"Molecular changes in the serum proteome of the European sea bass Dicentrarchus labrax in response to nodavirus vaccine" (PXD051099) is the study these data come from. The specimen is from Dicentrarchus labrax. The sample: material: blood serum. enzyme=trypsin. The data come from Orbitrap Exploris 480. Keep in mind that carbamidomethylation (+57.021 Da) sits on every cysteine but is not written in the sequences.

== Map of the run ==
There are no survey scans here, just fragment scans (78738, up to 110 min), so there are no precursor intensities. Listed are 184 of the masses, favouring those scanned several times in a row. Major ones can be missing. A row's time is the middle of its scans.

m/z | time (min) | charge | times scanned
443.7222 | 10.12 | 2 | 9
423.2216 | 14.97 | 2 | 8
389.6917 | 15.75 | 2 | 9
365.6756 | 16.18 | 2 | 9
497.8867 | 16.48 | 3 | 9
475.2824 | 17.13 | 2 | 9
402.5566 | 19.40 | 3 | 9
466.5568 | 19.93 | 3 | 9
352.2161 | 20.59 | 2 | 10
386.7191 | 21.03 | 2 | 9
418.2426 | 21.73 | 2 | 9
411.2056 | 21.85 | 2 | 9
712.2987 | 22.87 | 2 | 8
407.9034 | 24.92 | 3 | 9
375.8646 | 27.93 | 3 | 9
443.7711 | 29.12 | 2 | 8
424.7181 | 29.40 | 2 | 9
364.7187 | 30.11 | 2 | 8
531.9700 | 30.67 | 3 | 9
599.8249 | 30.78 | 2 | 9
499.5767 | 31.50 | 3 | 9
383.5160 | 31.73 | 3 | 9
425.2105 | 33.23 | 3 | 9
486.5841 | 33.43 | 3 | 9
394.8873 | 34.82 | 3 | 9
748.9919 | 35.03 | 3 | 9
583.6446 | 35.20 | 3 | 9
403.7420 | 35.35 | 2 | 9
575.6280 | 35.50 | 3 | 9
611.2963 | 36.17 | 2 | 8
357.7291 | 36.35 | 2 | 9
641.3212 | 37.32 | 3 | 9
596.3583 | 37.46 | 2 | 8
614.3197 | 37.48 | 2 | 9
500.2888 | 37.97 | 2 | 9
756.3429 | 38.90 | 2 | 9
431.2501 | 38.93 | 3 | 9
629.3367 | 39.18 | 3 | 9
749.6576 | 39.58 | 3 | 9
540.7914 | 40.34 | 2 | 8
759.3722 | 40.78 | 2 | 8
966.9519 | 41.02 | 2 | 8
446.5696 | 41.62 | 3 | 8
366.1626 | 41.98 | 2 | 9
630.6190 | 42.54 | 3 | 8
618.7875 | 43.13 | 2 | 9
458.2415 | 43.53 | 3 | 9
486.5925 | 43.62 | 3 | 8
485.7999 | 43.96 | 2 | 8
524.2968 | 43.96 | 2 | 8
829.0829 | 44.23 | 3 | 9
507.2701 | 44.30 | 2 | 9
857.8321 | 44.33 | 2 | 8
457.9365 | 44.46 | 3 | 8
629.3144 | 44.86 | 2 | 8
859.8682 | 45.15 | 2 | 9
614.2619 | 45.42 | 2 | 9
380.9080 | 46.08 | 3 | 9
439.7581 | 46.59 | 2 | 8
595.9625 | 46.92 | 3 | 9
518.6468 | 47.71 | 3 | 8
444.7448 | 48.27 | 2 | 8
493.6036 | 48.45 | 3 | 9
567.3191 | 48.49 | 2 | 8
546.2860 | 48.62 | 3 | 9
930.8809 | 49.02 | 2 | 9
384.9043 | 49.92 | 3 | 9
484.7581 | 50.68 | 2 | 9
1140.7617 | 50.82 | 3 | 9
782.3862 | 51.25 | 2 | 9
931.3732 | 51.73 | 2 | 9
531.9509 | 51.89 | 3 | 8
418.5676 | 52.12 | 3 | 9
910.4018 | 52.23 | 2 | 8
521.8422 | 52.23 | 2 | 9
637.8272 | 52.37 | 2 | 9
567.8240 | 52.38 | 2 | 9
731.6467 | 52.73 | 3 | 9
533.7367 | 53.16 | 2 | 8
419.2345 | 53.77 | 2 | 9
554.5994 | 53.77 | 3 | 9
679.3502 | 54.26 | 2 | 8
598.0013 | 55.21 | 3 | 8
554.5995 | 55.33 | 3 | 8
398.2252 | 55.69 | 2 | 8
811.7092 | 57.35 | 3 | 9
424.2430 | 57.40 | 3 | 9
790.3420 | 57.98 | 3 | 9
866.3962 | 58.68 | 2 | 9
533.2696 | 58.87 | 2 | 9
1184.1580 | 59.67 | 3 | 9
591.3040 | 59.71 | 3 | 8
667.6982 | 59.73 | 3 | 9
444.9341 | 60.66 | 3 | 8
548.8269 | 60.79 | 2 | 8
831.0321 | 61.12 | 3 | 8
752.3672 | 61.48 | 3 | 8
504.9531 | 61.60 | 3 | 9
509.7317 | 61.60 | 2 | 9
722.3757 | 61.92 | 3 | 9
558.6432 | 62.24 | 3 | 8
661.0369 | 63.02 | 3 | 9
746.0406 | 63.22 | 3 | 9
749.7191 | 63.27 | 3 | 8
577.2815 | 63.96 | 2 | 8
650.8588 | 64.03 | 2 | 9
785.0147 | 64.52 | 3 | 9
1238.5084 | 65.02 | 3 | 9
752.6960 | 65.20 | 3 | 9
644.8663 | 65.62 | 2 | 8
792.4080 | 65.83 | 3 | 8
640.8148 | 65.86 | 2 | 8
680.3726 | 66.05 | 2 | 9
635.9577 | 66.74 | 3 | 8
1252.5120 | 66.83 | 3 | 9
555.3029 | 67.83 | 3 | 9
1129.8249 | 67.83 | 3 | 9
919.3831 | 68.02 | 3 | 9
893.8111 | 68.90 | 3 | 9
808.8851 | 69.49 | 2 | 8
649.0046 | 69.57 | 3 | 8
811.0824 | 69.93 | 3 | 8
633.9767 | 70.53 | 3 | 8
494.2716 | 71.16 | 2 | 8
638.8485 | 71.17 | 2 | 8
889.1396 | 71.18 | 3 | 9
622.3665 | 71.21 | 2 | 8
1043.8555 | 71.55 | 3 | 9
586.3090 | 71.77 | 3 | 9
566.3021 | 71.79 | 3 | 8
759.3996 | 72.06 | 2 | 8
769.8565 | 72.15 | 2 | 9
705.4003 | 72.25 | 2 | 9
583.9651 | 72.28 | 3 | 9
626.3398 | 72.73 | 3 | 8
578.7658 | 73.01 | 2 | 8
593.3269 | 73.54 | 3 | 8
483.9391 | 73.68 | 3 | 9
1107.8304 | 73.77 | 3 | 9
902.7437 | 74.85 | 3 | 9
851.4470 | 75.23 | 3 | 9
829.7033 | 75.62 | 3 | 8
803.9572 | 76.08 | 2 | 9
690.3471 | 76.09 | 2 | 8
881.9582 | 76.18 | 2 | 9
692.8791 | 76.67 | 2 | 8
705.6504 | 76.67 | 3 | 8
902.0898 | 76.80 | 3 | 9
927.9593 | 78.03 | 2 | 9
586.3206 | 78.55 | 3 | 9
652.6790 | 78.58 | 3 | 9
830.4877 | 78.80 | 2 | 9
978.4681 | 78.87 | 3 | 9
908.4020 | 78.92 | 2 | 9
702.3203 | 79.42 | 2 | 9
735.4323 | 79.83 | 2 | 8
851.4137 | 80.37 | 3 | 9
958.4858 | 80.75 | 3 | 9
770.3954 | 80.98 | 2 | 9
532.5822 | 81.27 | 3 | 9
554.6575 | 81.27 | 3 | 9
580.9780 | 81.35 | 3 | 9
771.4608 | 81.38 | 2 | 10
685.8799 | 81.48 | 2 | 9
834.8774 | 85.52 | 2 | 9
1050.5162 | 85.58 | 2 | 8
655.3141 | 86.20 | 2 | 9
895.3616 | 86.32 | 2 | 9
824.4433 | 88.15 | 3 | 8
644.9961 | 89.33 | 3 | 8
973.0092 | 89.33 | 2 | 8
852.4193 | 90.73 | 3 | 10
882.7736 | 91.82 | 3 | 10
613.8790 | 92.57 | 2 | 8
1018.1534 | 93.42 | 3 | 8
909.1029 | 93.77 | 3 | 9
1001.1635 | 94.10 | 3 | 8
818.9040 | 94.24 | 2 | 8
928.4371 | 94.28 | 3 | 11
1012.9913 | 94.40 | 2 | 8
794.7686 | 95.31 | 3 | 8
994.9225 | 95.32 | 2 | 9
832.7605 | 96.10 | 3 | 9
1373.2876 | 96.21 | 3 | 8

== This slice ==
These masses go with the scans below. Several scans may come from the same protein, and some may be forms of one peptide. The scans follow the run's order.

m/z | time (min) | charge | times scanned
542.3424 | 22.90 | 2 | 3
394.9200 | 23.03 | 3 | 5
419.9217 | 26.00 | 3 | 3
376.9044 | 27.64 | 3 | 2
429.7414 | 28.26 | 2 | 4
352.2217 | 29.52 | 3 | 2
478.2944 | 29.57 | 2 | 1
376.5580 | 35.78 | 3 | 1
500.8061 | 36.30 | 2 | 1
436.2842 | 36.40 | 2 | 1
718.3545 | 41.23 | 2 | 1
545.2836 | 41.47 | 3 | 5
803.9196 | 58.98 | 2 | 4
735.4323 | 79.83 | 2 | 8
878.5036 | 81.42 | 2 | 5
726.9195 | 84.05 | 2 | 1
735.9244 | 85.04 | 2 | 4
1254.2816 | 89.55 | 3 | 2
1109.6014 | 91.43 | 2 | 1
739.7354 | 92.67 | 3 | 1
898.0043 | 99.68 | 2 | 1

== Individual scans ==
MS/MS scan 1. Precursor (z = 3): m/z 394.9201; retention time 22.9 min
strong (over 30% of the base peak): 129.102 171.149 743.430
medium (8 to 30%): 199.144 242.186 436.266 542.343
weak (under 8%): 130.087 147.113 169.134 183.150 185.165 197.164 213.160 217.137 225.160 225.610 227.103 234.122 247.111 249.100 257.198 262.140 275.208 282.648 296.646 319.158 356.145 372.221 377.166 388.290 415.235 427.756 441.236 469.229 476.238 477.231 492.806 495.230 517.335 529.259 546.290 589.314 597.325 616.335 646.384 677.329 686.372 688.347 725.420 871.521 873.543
Fragment assignments: 147.113 y1 +K, 275.208 y2 +K, 388.290 y3 +L, 517.335 y4 +E, 743.430 y6 +PE, 372.221 y6^2, 871.521 y7 +K, 436.266 y7^2, 492.806 y8^2 +L, 542.343 y9^2 +V, 199.144 b2 +VV, 129.102 y1-H2O, 130.087 y1-NH3, 257.198 y2-H2O, 725.420 y6-H2O, 427.756 y7-NH3^2, 171.149 a2, 185.165 internal VL-CO, 213.160 internal VL, 227.103 internal PE, 242.186 internal LK, 356.145 internal PEE, 469.229 internal PEEL, 597.325 internal PEELK
Possible identities:
- VVLKPEELKK, probability 99%

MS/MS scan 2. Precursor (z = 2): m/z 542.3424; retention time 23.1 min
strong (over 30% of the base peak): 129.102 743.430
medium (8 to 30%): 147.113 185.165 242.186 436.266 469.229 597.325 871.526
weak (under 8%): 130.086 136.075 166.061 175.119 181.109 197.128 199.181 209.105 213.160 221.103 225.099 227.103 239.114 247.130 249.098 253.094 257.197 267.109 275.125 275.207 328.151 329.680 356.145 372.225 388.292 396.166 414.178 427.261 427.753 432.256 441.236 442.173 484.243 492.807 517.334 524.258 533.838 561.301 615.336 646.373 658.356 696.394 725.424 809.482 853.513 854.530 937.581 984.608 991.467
Against scan 1, this peptide measures about 99.07 Da lighter. The peaks in common include scan 1's y1, y2, y3, y4, y6, y7, y7^2 and y8^2.
Fragment assignments: 147.113 y1 +K, 275.207 y2 +K, 388.292 y3 +L, 517.334 y4 +E, 646.373 y5 +E, 743.430 y6 +P, 871.526 y7 +K, 436.266 y7^2, 984.608 y8 +L, 492.807 y8^2, 213.160 b2 +VL, 696.394 b6, 809.482 b7 +L, 937.581 b8 +K, 129.102 y1-H2O, 130.086 y1-NH3, 257.197 y2-H2O, 725.424 y6-H2O, 853.513 y7-H2O, 427.261 y7-H2O^2, 427.753 y7-NH3^2, 185.165 a2, 227.103 internal PE, 242.186 internal LK, 356.145 internal PEE, 469.229 internal PEEL, 484.243 internal KPEE, 597.325 internal PEELK
Possible identities:
- VLKPEELKK, probability 99%

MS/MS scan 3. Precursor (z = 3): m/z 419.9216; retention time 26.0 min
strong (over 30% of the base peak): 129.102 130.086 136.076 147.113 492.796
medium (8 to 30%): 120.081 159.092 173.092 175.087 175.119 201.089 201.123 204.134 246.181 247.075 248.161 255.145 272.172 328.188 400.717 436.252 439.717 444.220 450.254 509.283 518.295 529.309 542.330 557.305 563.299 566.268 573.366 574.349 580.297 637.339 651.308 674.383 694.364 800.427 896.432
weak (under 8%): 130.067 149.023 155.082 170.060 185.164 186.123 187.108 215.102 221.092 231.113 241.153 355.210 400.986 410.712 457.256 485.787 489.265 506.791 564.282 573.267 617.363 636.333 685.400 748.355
Fragment assignments: 147.113 y1 +K, 246.181 y2 +V, 573.366 y5 +DVL, 444.220 b4, 557.305 b5 +L, 685.400 b6 +K, 800.427 b7 +D, 400.717 b7^2, 450.254 b8^2 +V, 506.791 b9^2 +L, 129.102 y1-H2O, 130.086 y1-NH3, 529.309 a5, 328.188 internal DVL
Possible identities:
- TREGLKDVLVK, probability 99%

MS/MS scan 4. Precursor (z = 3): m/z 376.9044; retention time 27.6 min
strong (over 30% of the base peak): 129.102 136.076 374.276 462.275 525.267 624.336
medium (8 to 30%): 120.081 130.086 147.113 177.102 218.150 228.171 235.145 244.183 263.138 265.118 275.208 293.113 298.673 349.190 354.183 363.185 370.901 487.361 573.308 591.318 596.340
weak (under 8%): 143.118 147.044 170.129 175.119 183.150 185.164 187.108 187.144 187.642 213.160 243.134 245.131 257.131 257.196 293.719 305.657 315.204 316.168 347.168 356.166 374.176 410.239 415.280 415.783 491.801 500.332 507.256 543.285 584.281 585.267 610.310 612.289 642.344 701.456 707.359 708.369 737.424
Fragment assignments: 147.113 y1 +K, 275.208 y2 +K, 374.276 y3 +V, 187.642 y3^2, 487.361 y4 +L, 244.183 y4^2, 293.719 y5^2 +V, 701.456 y6 +D, 415.280 y7^2 +K, 500.332 y9^2 +GL, 642.344 b6, 491.801 b9^2 +LVK, 129.102 y1-H2O, 130.086 y1-NH3, 257.196 y2-H2O, 410.239 b4-H2O, 525.267 b5-H2O, 263.138 b5-H2O^2, 624.336 b6-H2O, 737.424 b7-H2O, 370.901 p-H2O^3, 415.783 y7^2 iso1
Possible identities:
- EGLKDVLVKK, probability 99%

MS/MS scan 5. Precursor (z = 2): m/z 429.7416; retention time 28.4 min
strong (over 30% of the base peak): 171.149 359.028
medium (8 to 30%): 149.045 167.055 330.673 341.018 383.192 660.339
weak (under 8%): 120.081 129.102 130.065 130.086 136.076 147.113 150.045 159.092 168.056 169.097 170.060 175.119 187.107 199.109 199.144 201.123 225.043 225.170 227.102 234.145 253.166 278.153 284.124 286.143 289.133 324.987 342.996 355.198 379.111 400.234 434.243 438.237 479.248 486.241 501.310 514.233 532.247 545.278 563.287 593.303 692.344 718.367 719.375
Fragment assignments: 147.113 y1 +K, 278.153 y2 +M, 434.243 y4 +GV, 563.287 y5 +E, 660.339 y6 +P, 330.673 y6^2, 199.144 b2 +VV, 129.102 y1-H2O, 130.086 y1-NH3, 545.278 y5-H2O, 171.149 a2, 284.124 internal PEG, 383.192 internal VPEG, 514.233 internal PEGVM
Possible identities:
- VVPEGVMK, probability 99%

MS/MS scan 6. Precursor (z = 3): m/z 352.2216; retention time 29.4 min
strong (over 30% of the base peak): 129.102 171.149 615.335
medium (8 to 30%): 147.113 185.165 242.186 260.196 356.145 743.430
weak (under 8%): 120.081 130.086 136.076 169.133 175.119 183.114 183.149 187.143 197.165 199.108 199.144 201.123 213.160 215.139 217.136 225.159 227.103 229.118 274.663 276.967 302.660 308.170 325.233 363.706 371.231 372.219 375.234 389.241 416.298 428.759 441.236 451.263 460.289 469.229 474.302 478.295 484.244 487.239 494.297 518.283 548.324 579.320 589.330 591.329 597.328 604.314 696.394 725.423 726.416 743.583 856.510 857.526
Compared with scan 1, this peptide measures about 128.10 Da lighter. Shared peaks include scan 1's b2 and y1. Moved by the same mass, divided by the ion's charge: that scan's y3 to 260.196 (y2 here), y4 to 389.241 (y3 here), y6 to 615.335 (y5 here), y6^2 to 308.170 (y5^2 here), y7 to 743.430 (y6 here).
Fragment assignments: 147.113 y1 +K, 260.196 y2 +L, 389.241 y3 +E, 518.283 y4 +E, 615.335 y5 +P, 308.170 y5^2, 743.430 y6 +K, 372.219 y6^2, 856.510 y7 +L, 428.759 y7^2, 478.295 y8^2 +V, 199.144 b2 +VV, 129.102 y1-H2O, 130.086 y1-NH3, 242.186 y2-H2O, 371.231 y3-H2O, 597.328 y5-H2O, 725.423 y6-H2O, 363.706 y6-NH3^2, 171.149 a2, 185.165 internal VL-CO, 199.108 internal PE-CO, 213.160 internal VL, 227.103 internal PE, 356.145 internal PEE, 469.229 internal PEEL
Possible identities:
- VVLKPEELK, probability 99%

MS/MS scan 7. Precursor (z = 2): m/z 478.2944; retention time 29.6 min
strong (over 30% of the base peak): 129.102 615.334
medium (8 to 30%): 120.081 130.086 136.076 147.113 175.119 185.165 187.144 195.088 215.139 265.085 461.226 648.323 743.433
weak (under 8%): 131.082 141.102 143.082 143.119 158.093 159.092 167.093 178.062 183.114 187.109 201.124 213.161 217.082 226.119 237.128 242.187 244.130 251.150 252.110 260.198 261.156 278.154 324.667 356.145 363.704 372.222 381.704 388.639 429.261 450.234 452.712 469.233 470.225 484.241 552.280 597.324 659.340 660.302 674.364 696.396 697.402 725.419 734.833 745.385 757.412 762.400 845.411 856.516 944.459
Against scan 6, this peptide measures about 99.07 Da lighter. Shared peaks include that scan's y1, y2, y5, y6, y6^2 and y7.
Fragment assignments: 147.113 y1 +K, 260.198 y2 +L, 615.334 y5 +PEE, 743.433 y6 +K, 372.222 y6^2, 856.516 y7 +L, 213.161 b2 +VL, 696.396 b6, 129.102 y1-H2O, 130.086 y1-NH3, 242.187 y2-H2O, 597.324 y5-H2O, 725.419 y6-H2O, 363.704 y6-NH3^2, 185.165 a2, 356.145 internal PEE, 469.233 internal PEEL, 484.241 internal KPEE
Possible identities:
- VLKPEELK, probability 99%

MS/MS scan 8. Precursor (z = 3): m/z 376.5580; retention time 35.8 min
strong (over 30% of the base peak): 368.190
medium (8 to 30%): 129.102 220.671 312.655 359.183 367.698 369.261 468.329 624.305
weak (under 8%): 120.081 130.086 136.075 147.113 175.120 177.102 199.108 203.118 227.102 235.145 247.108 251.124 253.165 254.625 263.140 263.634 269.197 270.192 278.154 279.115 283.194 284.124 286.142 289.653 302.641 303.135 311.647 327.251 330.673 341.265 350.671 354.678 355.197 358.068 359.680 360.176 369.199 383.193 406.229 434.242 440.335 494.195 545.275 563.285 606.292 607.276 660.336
Relative to scan 5, this peptide measures about 269.18 Da heavier. Shared peaks include that scan's y1, y2, y4, y5, y6 and y6^2. Moved by the same mass: that scan's b2 to 468.329 (b4 here).
Fragment assignments: 147.113 y1 +K, 278.154 y2 +M, 434.242 y4 +GV, 563.285 y5 +E, 660.336 y6 +P, 330.673 y6^2, 270.192 b2 +LR, 369.261 b3 +V, 468.329 b4 +V, 283.194 b5^2 +P, 129.102 y1-H2O, 130.086 y1-NH3, 545.275 y5-H2O, 253.165 b2-NH3, 341.265 a3, 440.335 a4, 284.124 internal PEG, 286.142 internal EGV, 383.193 internal VPEG
Possible identities:
- LRVVPEGVMK, probability 99%

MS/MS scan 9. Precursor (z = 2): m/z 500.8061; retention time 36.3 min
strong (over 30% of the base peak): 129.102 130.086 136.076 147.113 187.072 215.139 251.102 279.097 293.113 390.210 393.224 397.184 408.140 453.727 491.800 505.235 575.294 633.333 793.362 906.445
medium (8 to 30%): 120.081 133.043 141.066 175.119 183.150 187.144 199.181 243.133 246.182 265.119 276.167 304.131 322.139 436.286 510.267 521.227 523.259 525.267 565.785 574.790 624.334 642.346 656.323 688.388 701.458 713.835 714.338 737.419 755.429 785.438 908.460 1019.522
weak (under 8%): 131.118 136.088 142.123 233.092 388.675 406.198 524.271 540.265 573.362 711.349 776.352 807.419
Against scan 4, the neutral mass is about 128.09 Da lighter. Recurring here: that scan's b6 and y1. Moved by the same mass, divided by the ion's charge: scan 4's y3 to 246.182 (y2 here), y6 to 573.362 (y5 here), y9^2 to 436.286 (y8^2 here).
Fragment assignments: 147.113 y1 +K, 246.182 y2 +V, 573.362 y5 +DVL, 701.458 y6 +K, 436.286 y8^2 +GL, 187.072 b2 +EG, 642.346 b6, 755.429 b7 +L, 129.102 y1-H2O, 130.086 y1-NH3, 525.267 b5-H2O, 624.334 b6-H2O, 737.419 b7-H2O, 491.800 p-H2O^2
Possible identities:
- EGLKDVLVK, probability 98%
Probable co-eluting peptide: ANYELLCKDNTR, 3+, precursor 499.58. Ions: 175.119 y1, 276.167 y2, 390.210 y3, 505.235 y4, 633.333 y5, 793.362 y6, 906.445 y7

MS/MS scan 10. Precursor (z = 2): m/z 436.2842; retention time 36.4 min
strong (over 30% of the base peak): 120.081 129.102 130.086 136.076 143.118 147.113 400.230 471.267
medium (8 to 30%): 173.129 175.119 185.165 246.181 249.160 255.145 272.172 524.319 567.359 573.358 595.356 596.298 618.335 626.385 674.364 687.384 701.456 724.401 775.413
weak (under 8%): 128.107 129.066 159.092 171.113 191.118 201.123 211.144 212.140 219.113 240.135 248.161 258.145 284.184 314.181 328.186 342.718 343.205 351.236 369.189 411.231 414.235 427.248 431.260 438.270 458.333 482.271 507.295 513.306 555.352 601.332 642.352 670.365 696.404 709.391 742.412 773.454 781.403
Compared with scan 9, the neutral mass is about 129.04 Da lighter. Shared peaks include scan 9's y1, y2, y5 and y6. Shifted by that mass: that scan's b6 to 513.306 (b5 here), b7 to 626.385 (b6 here).
Fragment assignments: 147.113 y1 +K, 246.181 y2 +V, 458.333 y4 +VL, 573.358 y5 +D, 701.456 y6 +K, 351.236 y6^2, 171.113 b2 +GL, 414.235 b4 +KD, 513.306 b5 +V, 626.385 b6 +L, 129.102 y1-H2O, 130.086 y1-NH3, 555.352 y5-H2O, 342.718 y6-NH3^2, 143.118 a2, 328.186 internal DVL
Possible identities:
- GLKDVLVK, probability 99%

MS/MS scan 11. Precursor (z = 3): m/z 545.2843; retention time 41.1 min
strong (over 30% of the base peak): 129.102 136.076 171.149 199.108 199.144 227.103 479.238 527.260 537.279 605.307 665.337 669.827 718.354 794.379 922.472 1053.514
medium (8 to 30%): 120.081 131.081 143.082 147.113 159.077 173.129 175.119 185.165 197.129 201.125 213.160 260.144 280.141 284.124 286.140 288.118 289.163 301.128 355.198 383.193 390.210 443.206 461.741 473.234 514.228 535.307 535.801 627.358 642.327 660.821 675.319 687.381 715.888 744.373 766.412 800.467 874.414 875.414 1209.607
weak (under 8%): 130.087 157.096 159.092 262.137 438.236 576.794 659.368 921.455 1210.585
Relative to scan 5, this peptide measures about 775.36 Da heavier. Shared peaks include that scan's b2. Moved by the same mass, divided by the ion's charge: scan 5's y1 to 922.472 (y8 here), y2 to 1053.514 (y9 here), y4 to 1209.607 (y11 here), y6^2 to 718.354 (y13^2 here).
Fragment assignments: 175.119 y1 +R, 289.163 y3 +GG, 390.210 y4 +T, 537.279 y5 +F, 665.337 y6 +Q, 794.379 y7 +E, 922.472 y8 +K, 461.741 y8^2, 1053.514 y9 +M, 527.260 y9^2, 576.794 y10^2 +V, 1209.607 y11 +G, 605.307 y11^2, 669.827 y12^2 +E, 718.354 y13^2 +P, 479.238 y13^3, 199.144 b2 +VV, 660.821 y12-H2O^2, 171.149 a2, 129.102 internal GV-CO, 131.081 internal TG-CO, 157.096 internal GV, 159.077 internal TG, 197.129 internal VP, 199.108 internal PE-CO, 227.103 internal PE, 260.144 internal MK, 284.124 internal PEG, 286.140 internal EGV, 383.193 internal VPEG, 642.327 internal PEGVMK, 120.081 imm(F)
Possible identities:
- VVPEGVMKEQFTGGR, probability 99%

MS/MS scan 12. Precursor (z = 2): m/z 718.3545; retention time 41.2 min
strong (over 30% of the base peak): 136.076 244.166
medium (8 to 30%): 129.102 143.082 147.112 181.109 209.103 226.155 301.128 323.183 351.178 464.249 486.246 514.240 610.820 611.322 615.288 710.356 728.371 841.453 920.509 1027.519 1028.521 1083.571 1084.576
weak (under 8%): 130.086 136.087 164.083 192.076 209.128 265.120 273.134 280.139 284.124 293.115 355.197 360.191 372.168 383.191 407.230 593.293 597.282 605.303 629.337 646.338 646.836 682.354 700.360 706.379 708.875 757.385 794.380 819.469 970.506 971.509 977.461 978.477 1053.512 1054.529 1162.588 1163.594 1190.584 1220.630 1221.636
Against scan 11, this peptide measures about 198.14 Da lighter. The peaks in common include scan 11's y7, y9 and y11^2.
Fragment assignments: 794.380 y7, 1053.512 y9 +MK, 605.303 y11^2 +GV, 284.124 b3 +PEG, 383.191 b4 +V, 514.240 b5 +M, 355.197 a4
Possible identities:
- PEGVMKEQFTGGR, probability 55%

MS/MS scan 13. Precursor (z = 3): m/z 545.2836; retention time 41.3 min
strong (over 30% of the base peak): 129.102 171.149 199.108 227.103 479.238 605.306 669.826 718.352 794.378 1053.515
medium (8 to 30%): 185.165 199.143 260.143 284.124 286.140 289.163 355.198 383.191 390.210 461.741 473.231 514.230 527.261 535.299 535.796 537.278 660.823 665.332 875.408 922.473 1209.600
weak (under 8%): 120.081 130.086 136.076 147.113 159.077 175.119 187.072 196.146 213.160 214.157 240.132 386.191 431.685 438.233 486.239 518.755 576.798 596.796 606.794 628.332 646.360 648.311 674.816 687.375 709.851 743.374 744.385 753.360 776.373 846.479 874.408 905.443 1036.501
The same precursor as scan 11 and at about the same time. The peaks in common include scan 11's y9, y9^2, y10^2, y11, y11^2, y12^2, y13^2 and y13^3.
Fragment assignments: 175.119 y1 +R, 289.163 y3 +GG, 390.210 y4 +T, 537.278 y5 +F, 665.332 y6 +Q, 794.378 y7 +E, 922.473 y8 +K, 461.741 y8^2, 1053.515 y9 +M, 527.261 y9^2, 576.798 y10^2 +V, 1209.600 y11 +G, 605.306 y11^2, 669.826 y12^2 +E, 718.352 y13^2 +P, 479.238 y13^3, 199.143 b2 +VV, 648.311 y6-NH3, 776.373 y7-H2O, 905.443 y8-NH3, 596.796 y11-NH3^2, 660.823 y12-H2O^2, 171.149 a2, 159.077 internal TG, 187.072 internal EG, 199.108 internal PE-CO, 227.103 internal PE, 260.143 internal MK, 284.124 internal PEG, 286.140 internal EGV, 383.191 internal VPEG, 514.230 internal PEGVM, 120.081 imm(F)
Possible identities:
- VVPEGVMKEQFTGGR, probability 99%

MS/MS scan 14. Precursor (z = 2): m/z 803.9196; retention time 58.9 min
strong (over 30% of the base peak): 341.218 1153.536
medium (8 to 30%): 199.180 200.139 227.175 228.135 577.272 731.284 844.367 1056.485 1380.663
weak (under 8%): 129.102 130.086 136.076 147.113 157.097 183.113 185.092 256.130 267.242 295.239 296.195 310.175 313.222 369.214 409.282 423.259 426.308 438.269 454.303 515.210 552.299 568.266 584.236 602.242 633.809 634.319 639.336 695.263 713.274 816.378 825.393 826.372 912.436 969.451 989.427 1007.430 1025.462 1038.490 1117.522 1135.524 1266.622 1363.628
Fragment assignments: 147.113 y1 +K, 310.175 y2 +Y, 423.259 y3 +I, 552.299 y4 +E, 639.336 y5 +S, 825.393 y7 +GE, 912.436 y8 +S, 969.451 y9 +G, 1056.485 y10 +S, 1153.536 y11 +P, 577.272 y11^2, 1266.622 y12 +L, 633.809 y12^2, 1380.663 y13 +N, 227.175 b2 +LI, 341.218 b3 +N, 454.303 b4 +L, 129.102 y1-H2O, 130.086 y1-NH3, 1135.524 y11-H2O, 568.266 y11-H2O^2, 1363.628 y13-NH3, 199.180 a2, 313.222 a3, 426.308 a4, 157.097 internal PS-CO, 185.092 internal PS, 200.139 internal IN-CO, 228.135 internal IN, 438.269 internal INLP, 515.210 internal PSGSGE, 136.076 imm(Y)
Possible identities:
- LINLPSGSGESEIYK, probability 99%

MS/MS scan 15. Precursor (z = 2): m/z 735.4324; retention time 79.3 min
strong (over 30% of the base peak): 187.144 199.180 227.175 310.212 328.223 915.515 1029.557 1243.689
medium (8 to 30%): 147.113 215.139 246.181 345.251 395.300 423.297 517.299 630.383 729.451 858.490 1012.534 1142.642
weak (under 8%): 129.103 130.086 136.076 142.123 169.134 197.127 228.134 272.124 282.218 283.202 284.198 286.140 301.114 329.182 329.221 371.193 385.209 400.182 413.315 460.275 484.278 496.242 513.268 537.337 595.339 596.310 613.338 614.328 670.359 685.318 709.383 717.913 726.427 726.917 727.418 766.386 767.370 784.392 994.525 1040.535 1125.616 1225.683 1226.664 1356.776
Fragment assignments: 147.113 y1 +K, 246.181 y2 +V, 345.251 y3 +V, 460.275 y4 +D, 517.299 y5 +G, 630.383 y6 +L, 729.451 y7 +V, 858.490 y8 +E, 915.515 y9 +G, 1029.557 y10 +N, 1142.642 y11 +I, 1243.689 y12 +T, 1356.776 y13 +L, 227.175 b2 +LL, 328.223 b3 +T, 1125.616 b11, 129.103 y1-H2O, 130.086 y1-NH3, 1012.534 y10-NH3, 1225.683 y12-H2O, 1226.664 y12-NH3, 613.338 y12-H2O^2, 310.212 b3-H2O, 423.297 b4-H2O, 537.337 b5-H2O, 199.180 a2, 726.427 p-H2O^2, 726.917 p-NH3^2, 187.144 internal LT-CO, 197.127 internal LT-H2O, 215.139 internal LT, 228.134 internal IN, 272.124 internal GDV, 286.140 internal GEV, 301.114 internal NGE, 329.182 internal TIN, 371.193 internal GDVV, 385.209 internal VLGD, 400.182 internal NGEV, 727.418 p-NH3^2 iso1
Possible identities:
- LLTINGEVLGDVVK, probability 99%

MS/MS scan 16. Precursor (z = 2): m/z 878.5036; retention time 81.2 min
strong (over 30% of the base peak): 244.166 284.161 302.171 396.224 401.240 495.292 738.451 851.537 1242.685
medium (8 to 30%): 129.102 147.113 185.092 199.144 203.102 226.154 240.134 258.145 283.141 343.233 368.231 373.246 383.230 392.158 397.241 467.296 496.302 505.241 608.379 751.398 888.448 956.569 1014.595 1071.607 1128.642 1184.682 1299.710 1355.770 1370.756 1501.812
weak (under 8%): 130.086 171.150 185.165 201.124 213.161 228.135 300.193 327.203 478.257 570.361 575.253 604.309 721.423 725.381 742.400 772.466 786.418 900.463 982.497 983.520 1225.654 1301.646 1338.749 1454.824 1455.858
Fragment assignments: 147.113 y1 +K, 244.166 y2 +P, 343.233 y3 +V, 570.361 y5 +NI, 738.451 y7 +PA, 851.537 y8 +L, 1014.595 y9 +Y, 1128.642 y10 +N, 1242.685 y11 +N, 1355.770 y12 +L, 1454.824 y13 +V, 203.102 b2 +TT, 302.171 b3 +V, 401.240 b4 +V, 129.102 y1-H2O, 130.086 y1-NH3, 226.154 y2-H2O, 721.423 y7-NH3, 1225.654 y11-NH3, 1338.749 y12-NH3, 185.092 b2-H2O, 284.161 b3-H2O, 383.230 b4-H2O, 725.381 b7-NH3, 888.448 b8-NH3, 373.246 a4, 171.150 internal VV-CO, 185.165 internal VL-CO, 199.144 internal VV, 201.124 internal TV, 213.161 internal VL, 228.135 internal LN, 283.141 internal PAN, 300.193 internal TVV, 327.203 internal VLN, 392.158 internal NNY, 396.224 internal LPAN, 495.292 internal PANIV, 505.241 internal LNNY
Possible identities:
- TTVVLNNYLPANIVPK, probability 99%

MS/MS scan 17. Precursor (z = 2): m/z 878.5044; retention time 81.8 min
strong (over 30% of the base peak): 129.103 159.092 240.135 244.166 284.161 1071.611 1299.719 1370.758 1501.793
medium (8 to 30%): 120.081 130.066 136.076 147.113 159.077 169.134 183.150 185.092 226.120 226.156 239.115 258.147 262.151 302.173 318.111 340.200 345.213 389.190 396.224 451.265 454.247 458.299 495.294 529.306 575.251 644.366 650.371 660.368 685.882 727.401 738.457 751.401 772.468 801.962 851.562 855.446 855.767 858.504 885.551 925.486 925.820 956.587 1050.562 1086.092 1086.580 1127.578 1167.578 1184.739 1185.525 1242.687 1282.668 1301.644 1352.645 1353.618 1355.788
Same precursor as scan 16. Shared peaks include scan 16's b3, y1, y2, y7, y11 and y12.
Fragment assignments: 147.113 y1 +K, 244.166 y2 +P, 738.457 y7, 1242.687 y11, 1355.788 y12 +L, 302.173 b3 +TTV, 129.103 y1-H2O, 226.156 y2-H2O, 185.092 b2-H2O, 284.161 b3-H2O, 396.224 internal LPAN, 495.294 internal PANIV, 136.076 imm(Y)
Possible identities:
- TTVVLNNYLPANIVPK, probability 90%

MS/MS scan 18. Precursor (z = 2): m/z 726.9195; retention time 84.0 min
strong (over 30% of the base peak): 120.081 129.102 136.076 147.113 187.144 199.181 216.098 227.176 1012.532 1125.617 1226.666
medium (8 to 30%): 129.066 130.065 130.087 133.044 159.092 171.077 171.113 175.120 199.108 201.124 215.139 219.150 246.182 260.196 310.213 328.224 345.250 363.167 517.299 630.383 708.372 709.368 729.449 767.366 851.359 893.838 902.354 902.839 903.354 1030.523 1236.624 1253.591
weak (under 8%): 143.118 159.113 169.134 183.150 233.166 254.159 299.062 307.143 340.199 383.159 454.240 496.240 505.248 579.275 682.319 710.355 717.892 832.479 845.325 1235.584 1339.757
Against scan 15, the neutral mass is about 17.03 Da lighter. Shared peaks include scan 15's b2, b3, y1, y2, y3, y5, y6 and y7. Moved by the same mass: scan 15's y10 to 1012.532, y11 to 1125.617, y12 to 1226.666, y13 to 1339.757.
Fragment assignments: 147.113 y1 +K, 246.182 y2 +V, 345.250 y3 +V, 517.299 y5 +GD, 630.383 y6 +L, 729.449 y7 +V, 1012.532 y10 +N(-17.03)GE, 1125.617 y11 +I, 1226.666 y12 +T, 1339.757 y13 +L, 227.176 b2 +LL, 328.224 b3 +T, 129.102 y1-H2O, 130.087 y1-NH3, 310.213 b3-H2O, 199.181 a2, 143.118 internal LG-CO, 171.113 internal LG, 187.144 internal LT-CO, 215.139 internal LT, 383.159 internal N(-17.03)GEV
Possible identities:
- LLTIN(-17.03)GEVLGDVVK, probability 70%

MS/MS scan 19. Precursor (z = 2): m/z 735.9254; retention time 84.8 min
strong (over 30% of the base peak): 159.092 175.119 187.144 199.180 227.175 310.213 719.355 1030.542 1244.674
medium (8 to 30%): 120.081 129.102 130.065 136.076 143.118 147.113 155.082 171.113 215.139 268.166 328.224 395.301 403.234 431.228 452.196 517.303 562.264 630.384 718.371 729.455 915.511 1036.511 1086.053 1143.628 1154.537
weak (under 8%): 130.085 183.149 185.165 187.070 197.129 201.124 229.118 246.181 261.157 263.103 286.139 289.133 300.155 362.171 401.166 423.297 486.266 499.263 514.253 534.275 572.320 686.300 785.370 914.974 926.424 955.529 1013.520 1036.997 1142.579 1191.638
Relative to scan 15, this peptide measures about 0.99 Da heavier. Shared peaks include that scan's b2, b3, y1, y2, y5, y6, y7 and y9. Moved by the same mass: that scan's y10 to 1030.542, y11 to 1143.628, y12 to 1244.674.
Fragment assignments: 147.113 y1 +K, 246.181 y2 +V, 517.303 y5 +GDV, 630.384 y6 +L, 729.455 y7 +V, 915.511 y9 +GE, 1030.542 y10 +N(+0.98), 1143.628 y11 +I, 572.320 y11^2, 1244.674 y12 +T, 227.175 b2 +LL, 328.224 b3 +T, 129.102 y1-H2O, 130.085 y1-NH3, 1013.520 y10-NH3, 310.213 b3-H2O, 423.297 b4-H2O, 199.180 a2, 286.139 internal IN(+0.98)G, 401.166 internal N(+0.98)GEV
Possible identities:
- LLTIN(+0.98)GEVLGDVVK, probability 99%

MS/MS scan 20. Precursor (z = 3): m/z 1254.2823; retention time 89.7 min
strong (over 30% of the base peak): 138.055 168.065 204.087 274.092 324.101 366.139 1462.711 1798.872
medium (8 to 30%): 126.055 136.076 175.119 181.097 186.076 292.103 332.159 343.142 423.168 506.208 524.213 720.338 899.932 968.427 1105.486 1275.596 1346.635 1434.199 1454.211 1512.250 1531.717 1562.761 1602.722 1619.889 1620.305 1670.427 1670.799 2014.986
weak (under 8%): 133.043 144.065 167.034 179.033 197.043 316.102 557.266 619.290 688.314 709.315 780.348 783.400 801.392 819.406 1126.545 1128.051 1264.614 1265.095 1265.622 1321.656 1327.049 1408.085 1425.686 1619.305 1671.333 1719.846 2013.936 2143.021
Fragment assignments: 175.119 y1 +R, 709.315 y5, 780.348 y6 +A, 968.427 y8 +ST, 1105.486 y9 +H, 1275.596 y11 +GL, 1346.635 y12 +A, 1531.717 y14 +GQ, 1602.722 y15 +A, 1798.872 y17 +PV, 899.932 y17^2, 2013.936 y19 +SQ, 1128.051 y21^2 +LQ, 1264.614 y23^2 +CL, 1434.199 y26^2 +PEL, 1462.711 y27^2 +G, 1512.250 y28^2 +V, 1562.761 y29^2 +T, 1619.305 y30^2 +L, 324.101 b2 +YC, 423.168 b3 +V, 524.213 b4 +T, 1425.686 y26-NH3^2, 1454.211 y27-NH3^2, 506.208 b4-H2O, 619.290 b5-H2O, 720.338 b6-H2O, 819.406 b7-H2O, 133.043 imm(C(cam)), 136.076 imm(Y)
Possible identities:
- YCVTLTVGPELCLLQSQPVAGQAGLHSTACTWSR, probability 99%

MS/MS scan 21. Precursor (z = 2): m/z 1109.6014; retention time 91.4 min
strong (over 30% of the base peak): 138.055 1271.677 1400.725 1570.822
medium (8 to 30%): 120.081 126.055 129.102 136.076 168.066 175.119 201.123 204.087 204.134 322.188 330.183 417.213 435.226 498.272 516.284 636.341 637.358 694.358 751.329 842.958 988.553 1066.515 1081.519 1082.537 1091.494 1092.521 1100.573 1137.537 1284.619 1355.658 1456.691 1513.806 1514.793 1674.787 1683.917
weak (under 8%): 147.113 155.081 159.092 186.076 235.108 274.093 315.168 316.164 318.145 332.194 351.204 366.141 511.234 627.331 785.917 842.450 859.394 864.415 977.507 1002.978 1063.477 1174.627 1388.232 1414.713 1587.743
Fragment assignments: 175.119 y1 +R, 637.358 y5, 988.553 y8 +HTL, 1174.627 y10 +GE, 1271.677 y11 +P, 636.341 y11^2, 1400.725 y12 +E, 1513.806 y13 +L, 1570.822 y14 +G, 785.917 y14^2, 1683.917 y15 +L, 842.450 y15^2, 201.123 b2 +VT, 435.226 b4 +FS, 627.331 y11-H2O^2, 330.183 b3-H2O, 417.213 b4-H2O, 516.284 b5-H2O, 1100.573 p-NH3^2, 155.081 internal PG, 235.108 internal FS, 120.081 imm(F), 842.958 y15^2 iso1
Possible identities:
- VTFSVLGLEPGEHTLTFTLR selected as M+1, probability 99%

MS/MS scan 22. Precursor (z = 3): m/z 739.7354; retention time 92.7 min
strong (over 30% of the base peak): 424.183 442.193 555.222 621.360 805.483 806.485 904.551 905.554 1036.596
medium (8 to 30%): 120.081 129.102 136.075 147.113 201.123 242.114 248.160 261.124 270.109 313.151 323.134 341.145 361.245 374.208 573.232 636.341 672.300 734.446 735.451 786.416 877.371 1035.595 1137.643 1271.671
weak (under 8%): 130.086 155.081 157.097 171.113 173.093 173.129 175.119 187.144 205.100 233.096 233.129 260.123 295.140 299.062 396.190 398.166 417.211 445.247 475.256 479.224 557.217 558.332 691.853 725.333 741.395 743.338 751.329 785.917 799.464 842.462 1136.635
Fragment assignments: 175.119 y1 +R, 1271.671 y11, 636.341 y11^2, 785.917 y14^2 +GLE, 842.462 y15^2 +L, 201.123 b2 +VT, 691.853 y12-H2O^2, 417.211 b4-H2O, 799.464 b8-H2O, 173.129 a2, 120.081 imm(F), 786.416 y14^2 iso1
Possible identities:
- VTFSVLGLEPGEHTLTFTLR, probability 90%

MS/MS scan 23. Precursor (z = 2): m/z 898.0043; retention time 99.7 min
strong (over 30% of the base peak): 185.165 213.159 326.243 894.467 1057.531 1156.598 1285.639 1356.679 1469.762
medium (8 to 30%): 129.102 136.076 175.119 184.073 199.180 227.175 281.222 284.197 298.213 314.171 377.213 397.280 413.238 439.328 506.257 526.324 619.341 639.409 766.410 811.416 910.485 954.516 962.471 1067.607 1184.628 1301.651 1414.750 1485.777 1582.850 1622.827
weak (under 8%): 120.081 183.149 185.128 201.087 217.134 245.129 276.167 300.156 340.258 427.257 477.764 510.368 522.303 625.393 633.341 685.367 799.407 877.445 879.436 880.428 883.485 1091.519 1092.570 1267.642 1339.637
Fragment assignments: 175.119 y1 +R, 276.167 y2 +T, 377.213 y3 +T, 506.257 y4 +E, 619.341 y5 +L, 766.410 y6 +F, 894.467 y7 +Q, 1057.531 y8 +Y, 1156.598 y9 +V, 1285.639 y10 +E, 1356.679 y11 +A, 1469.762 y12 +L, 1582.850 y13 +L, 213.159 b2 +VL, 326.243 b3 +L, 439.328 b4 +L, 510.368 b5 +A, 639.409 b6 +E, 877.445 y7-NH3, 1267.642 y10-H2O, 185.165 a2, 185.128 internal LA, 199.180 internal LL-CO, 201.087 internal AE, 227.175 internal LL, 298.213 internal LLA, 300.156 internal AEV, 314.171 internal LAE, 340.258 internal LLL, 413.238 internal LAEV, 427.257 internal LLAE, 120.081 imm(F), 136.076 imm(Y)
Possible identities:
- VLLLAEVYQFLETTR, probability 99%

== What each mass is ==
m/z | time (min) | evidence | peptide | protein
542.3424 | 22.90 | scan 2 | VLKPEELKK | Complement component 5 (A0A8P4K0Z8)
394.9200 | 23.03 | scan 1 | VVLKPEELKK | Complement component 5 (A0A8P4K0Z8)
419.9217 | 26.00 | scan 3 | TREGLKDVLVK | Complement component 5 (A0A8P4K0Z8)
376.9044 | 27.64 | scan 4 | EGLKDVLVKK | Complement component 5 (A0A8P4K0Z8)
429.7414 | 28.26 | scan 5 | VVPEGVMK | Complement component 5 (A0A8P4K0Z8)
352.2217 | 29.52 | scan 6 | VVLKPEELK | Complement component 5 (A0A8P4K0Z8)
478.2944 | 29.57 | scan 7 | VLKPEELK | Complement component 5 (A0A8P4K0Z8)
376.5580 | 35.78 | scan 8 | LRVVPEGVMK | Complement component 5 (A0A8P4K0Z8)
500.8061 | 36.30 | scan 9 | EGLKDVLVK | Complement component 5 (A0A8P4K0Z8)
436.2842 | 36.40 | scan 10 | GLKDVLVK | Complement component 5 (A0A8P4K0Z8)
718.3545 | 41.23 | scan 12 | PEGVMKEQFTGGR (uncertain) | Complement component 5 (A0A8P4K0Z8), if the peptide is right
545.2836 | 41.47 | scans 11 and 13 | VVPEGVMKEQFTGGR | Complement component 5 (A0A8P4K0Z8)
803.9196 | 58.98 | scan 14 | LINLPSGSGESEIYK | Complement component 5 (A0A8P4K0Z8)
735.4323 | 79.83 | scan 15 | LLTINGEVLGDVVK | Complement component 5 (A0A8P4K0Z8)
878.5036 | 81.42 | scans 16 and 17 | TTVVLNNYLPANIVPK | Complement component 5 (A0A8P4K0Z8)
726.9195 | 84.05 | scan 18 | LLTIN(-17.03)GEVLGDVVK (uncertain) | Complement component 5 (A0A8P4K0Z8), if the peptide is right
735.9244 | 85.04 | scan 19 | LLTIN(+0.98)GEVLGDVVK | Complement component 5 (A0A8P4K0Z8)
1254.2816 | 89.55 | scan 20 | YCVTLTVGPELCLLQSQPVAGQAGLHSTACTWSR | Complement component 5 (A0A8P4K0Z8)
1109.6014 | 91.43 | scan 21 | VTFSVLGLEPGEHTLTFTLR selected as M+1 | Complement component 5 (A0A8P4K0Z8)
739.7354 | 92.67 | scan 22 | VTFSVLGLEPGEHTLTFTLR | Complement component 5 (A0A8P4K0Z8)
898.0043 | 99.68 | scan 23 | VLLLAEVYQFLETTR | Complement component 5 (A0A8P4K0Z8)

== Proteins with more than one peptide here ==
- Scans 1, 2, 3, 4, 5, 6, 7, 8, 9, 10, 11, 13, 14, 15, 16, 17, 19, 20, 21, 22 and 23: 17 peptides of Complement component 5 (A0A8P4K0Z8). These scans cover residues 895-928, 937-985, 997-1012 and 1018-1071 of its 1730 residues. Scans 12 and 18 may belong here too.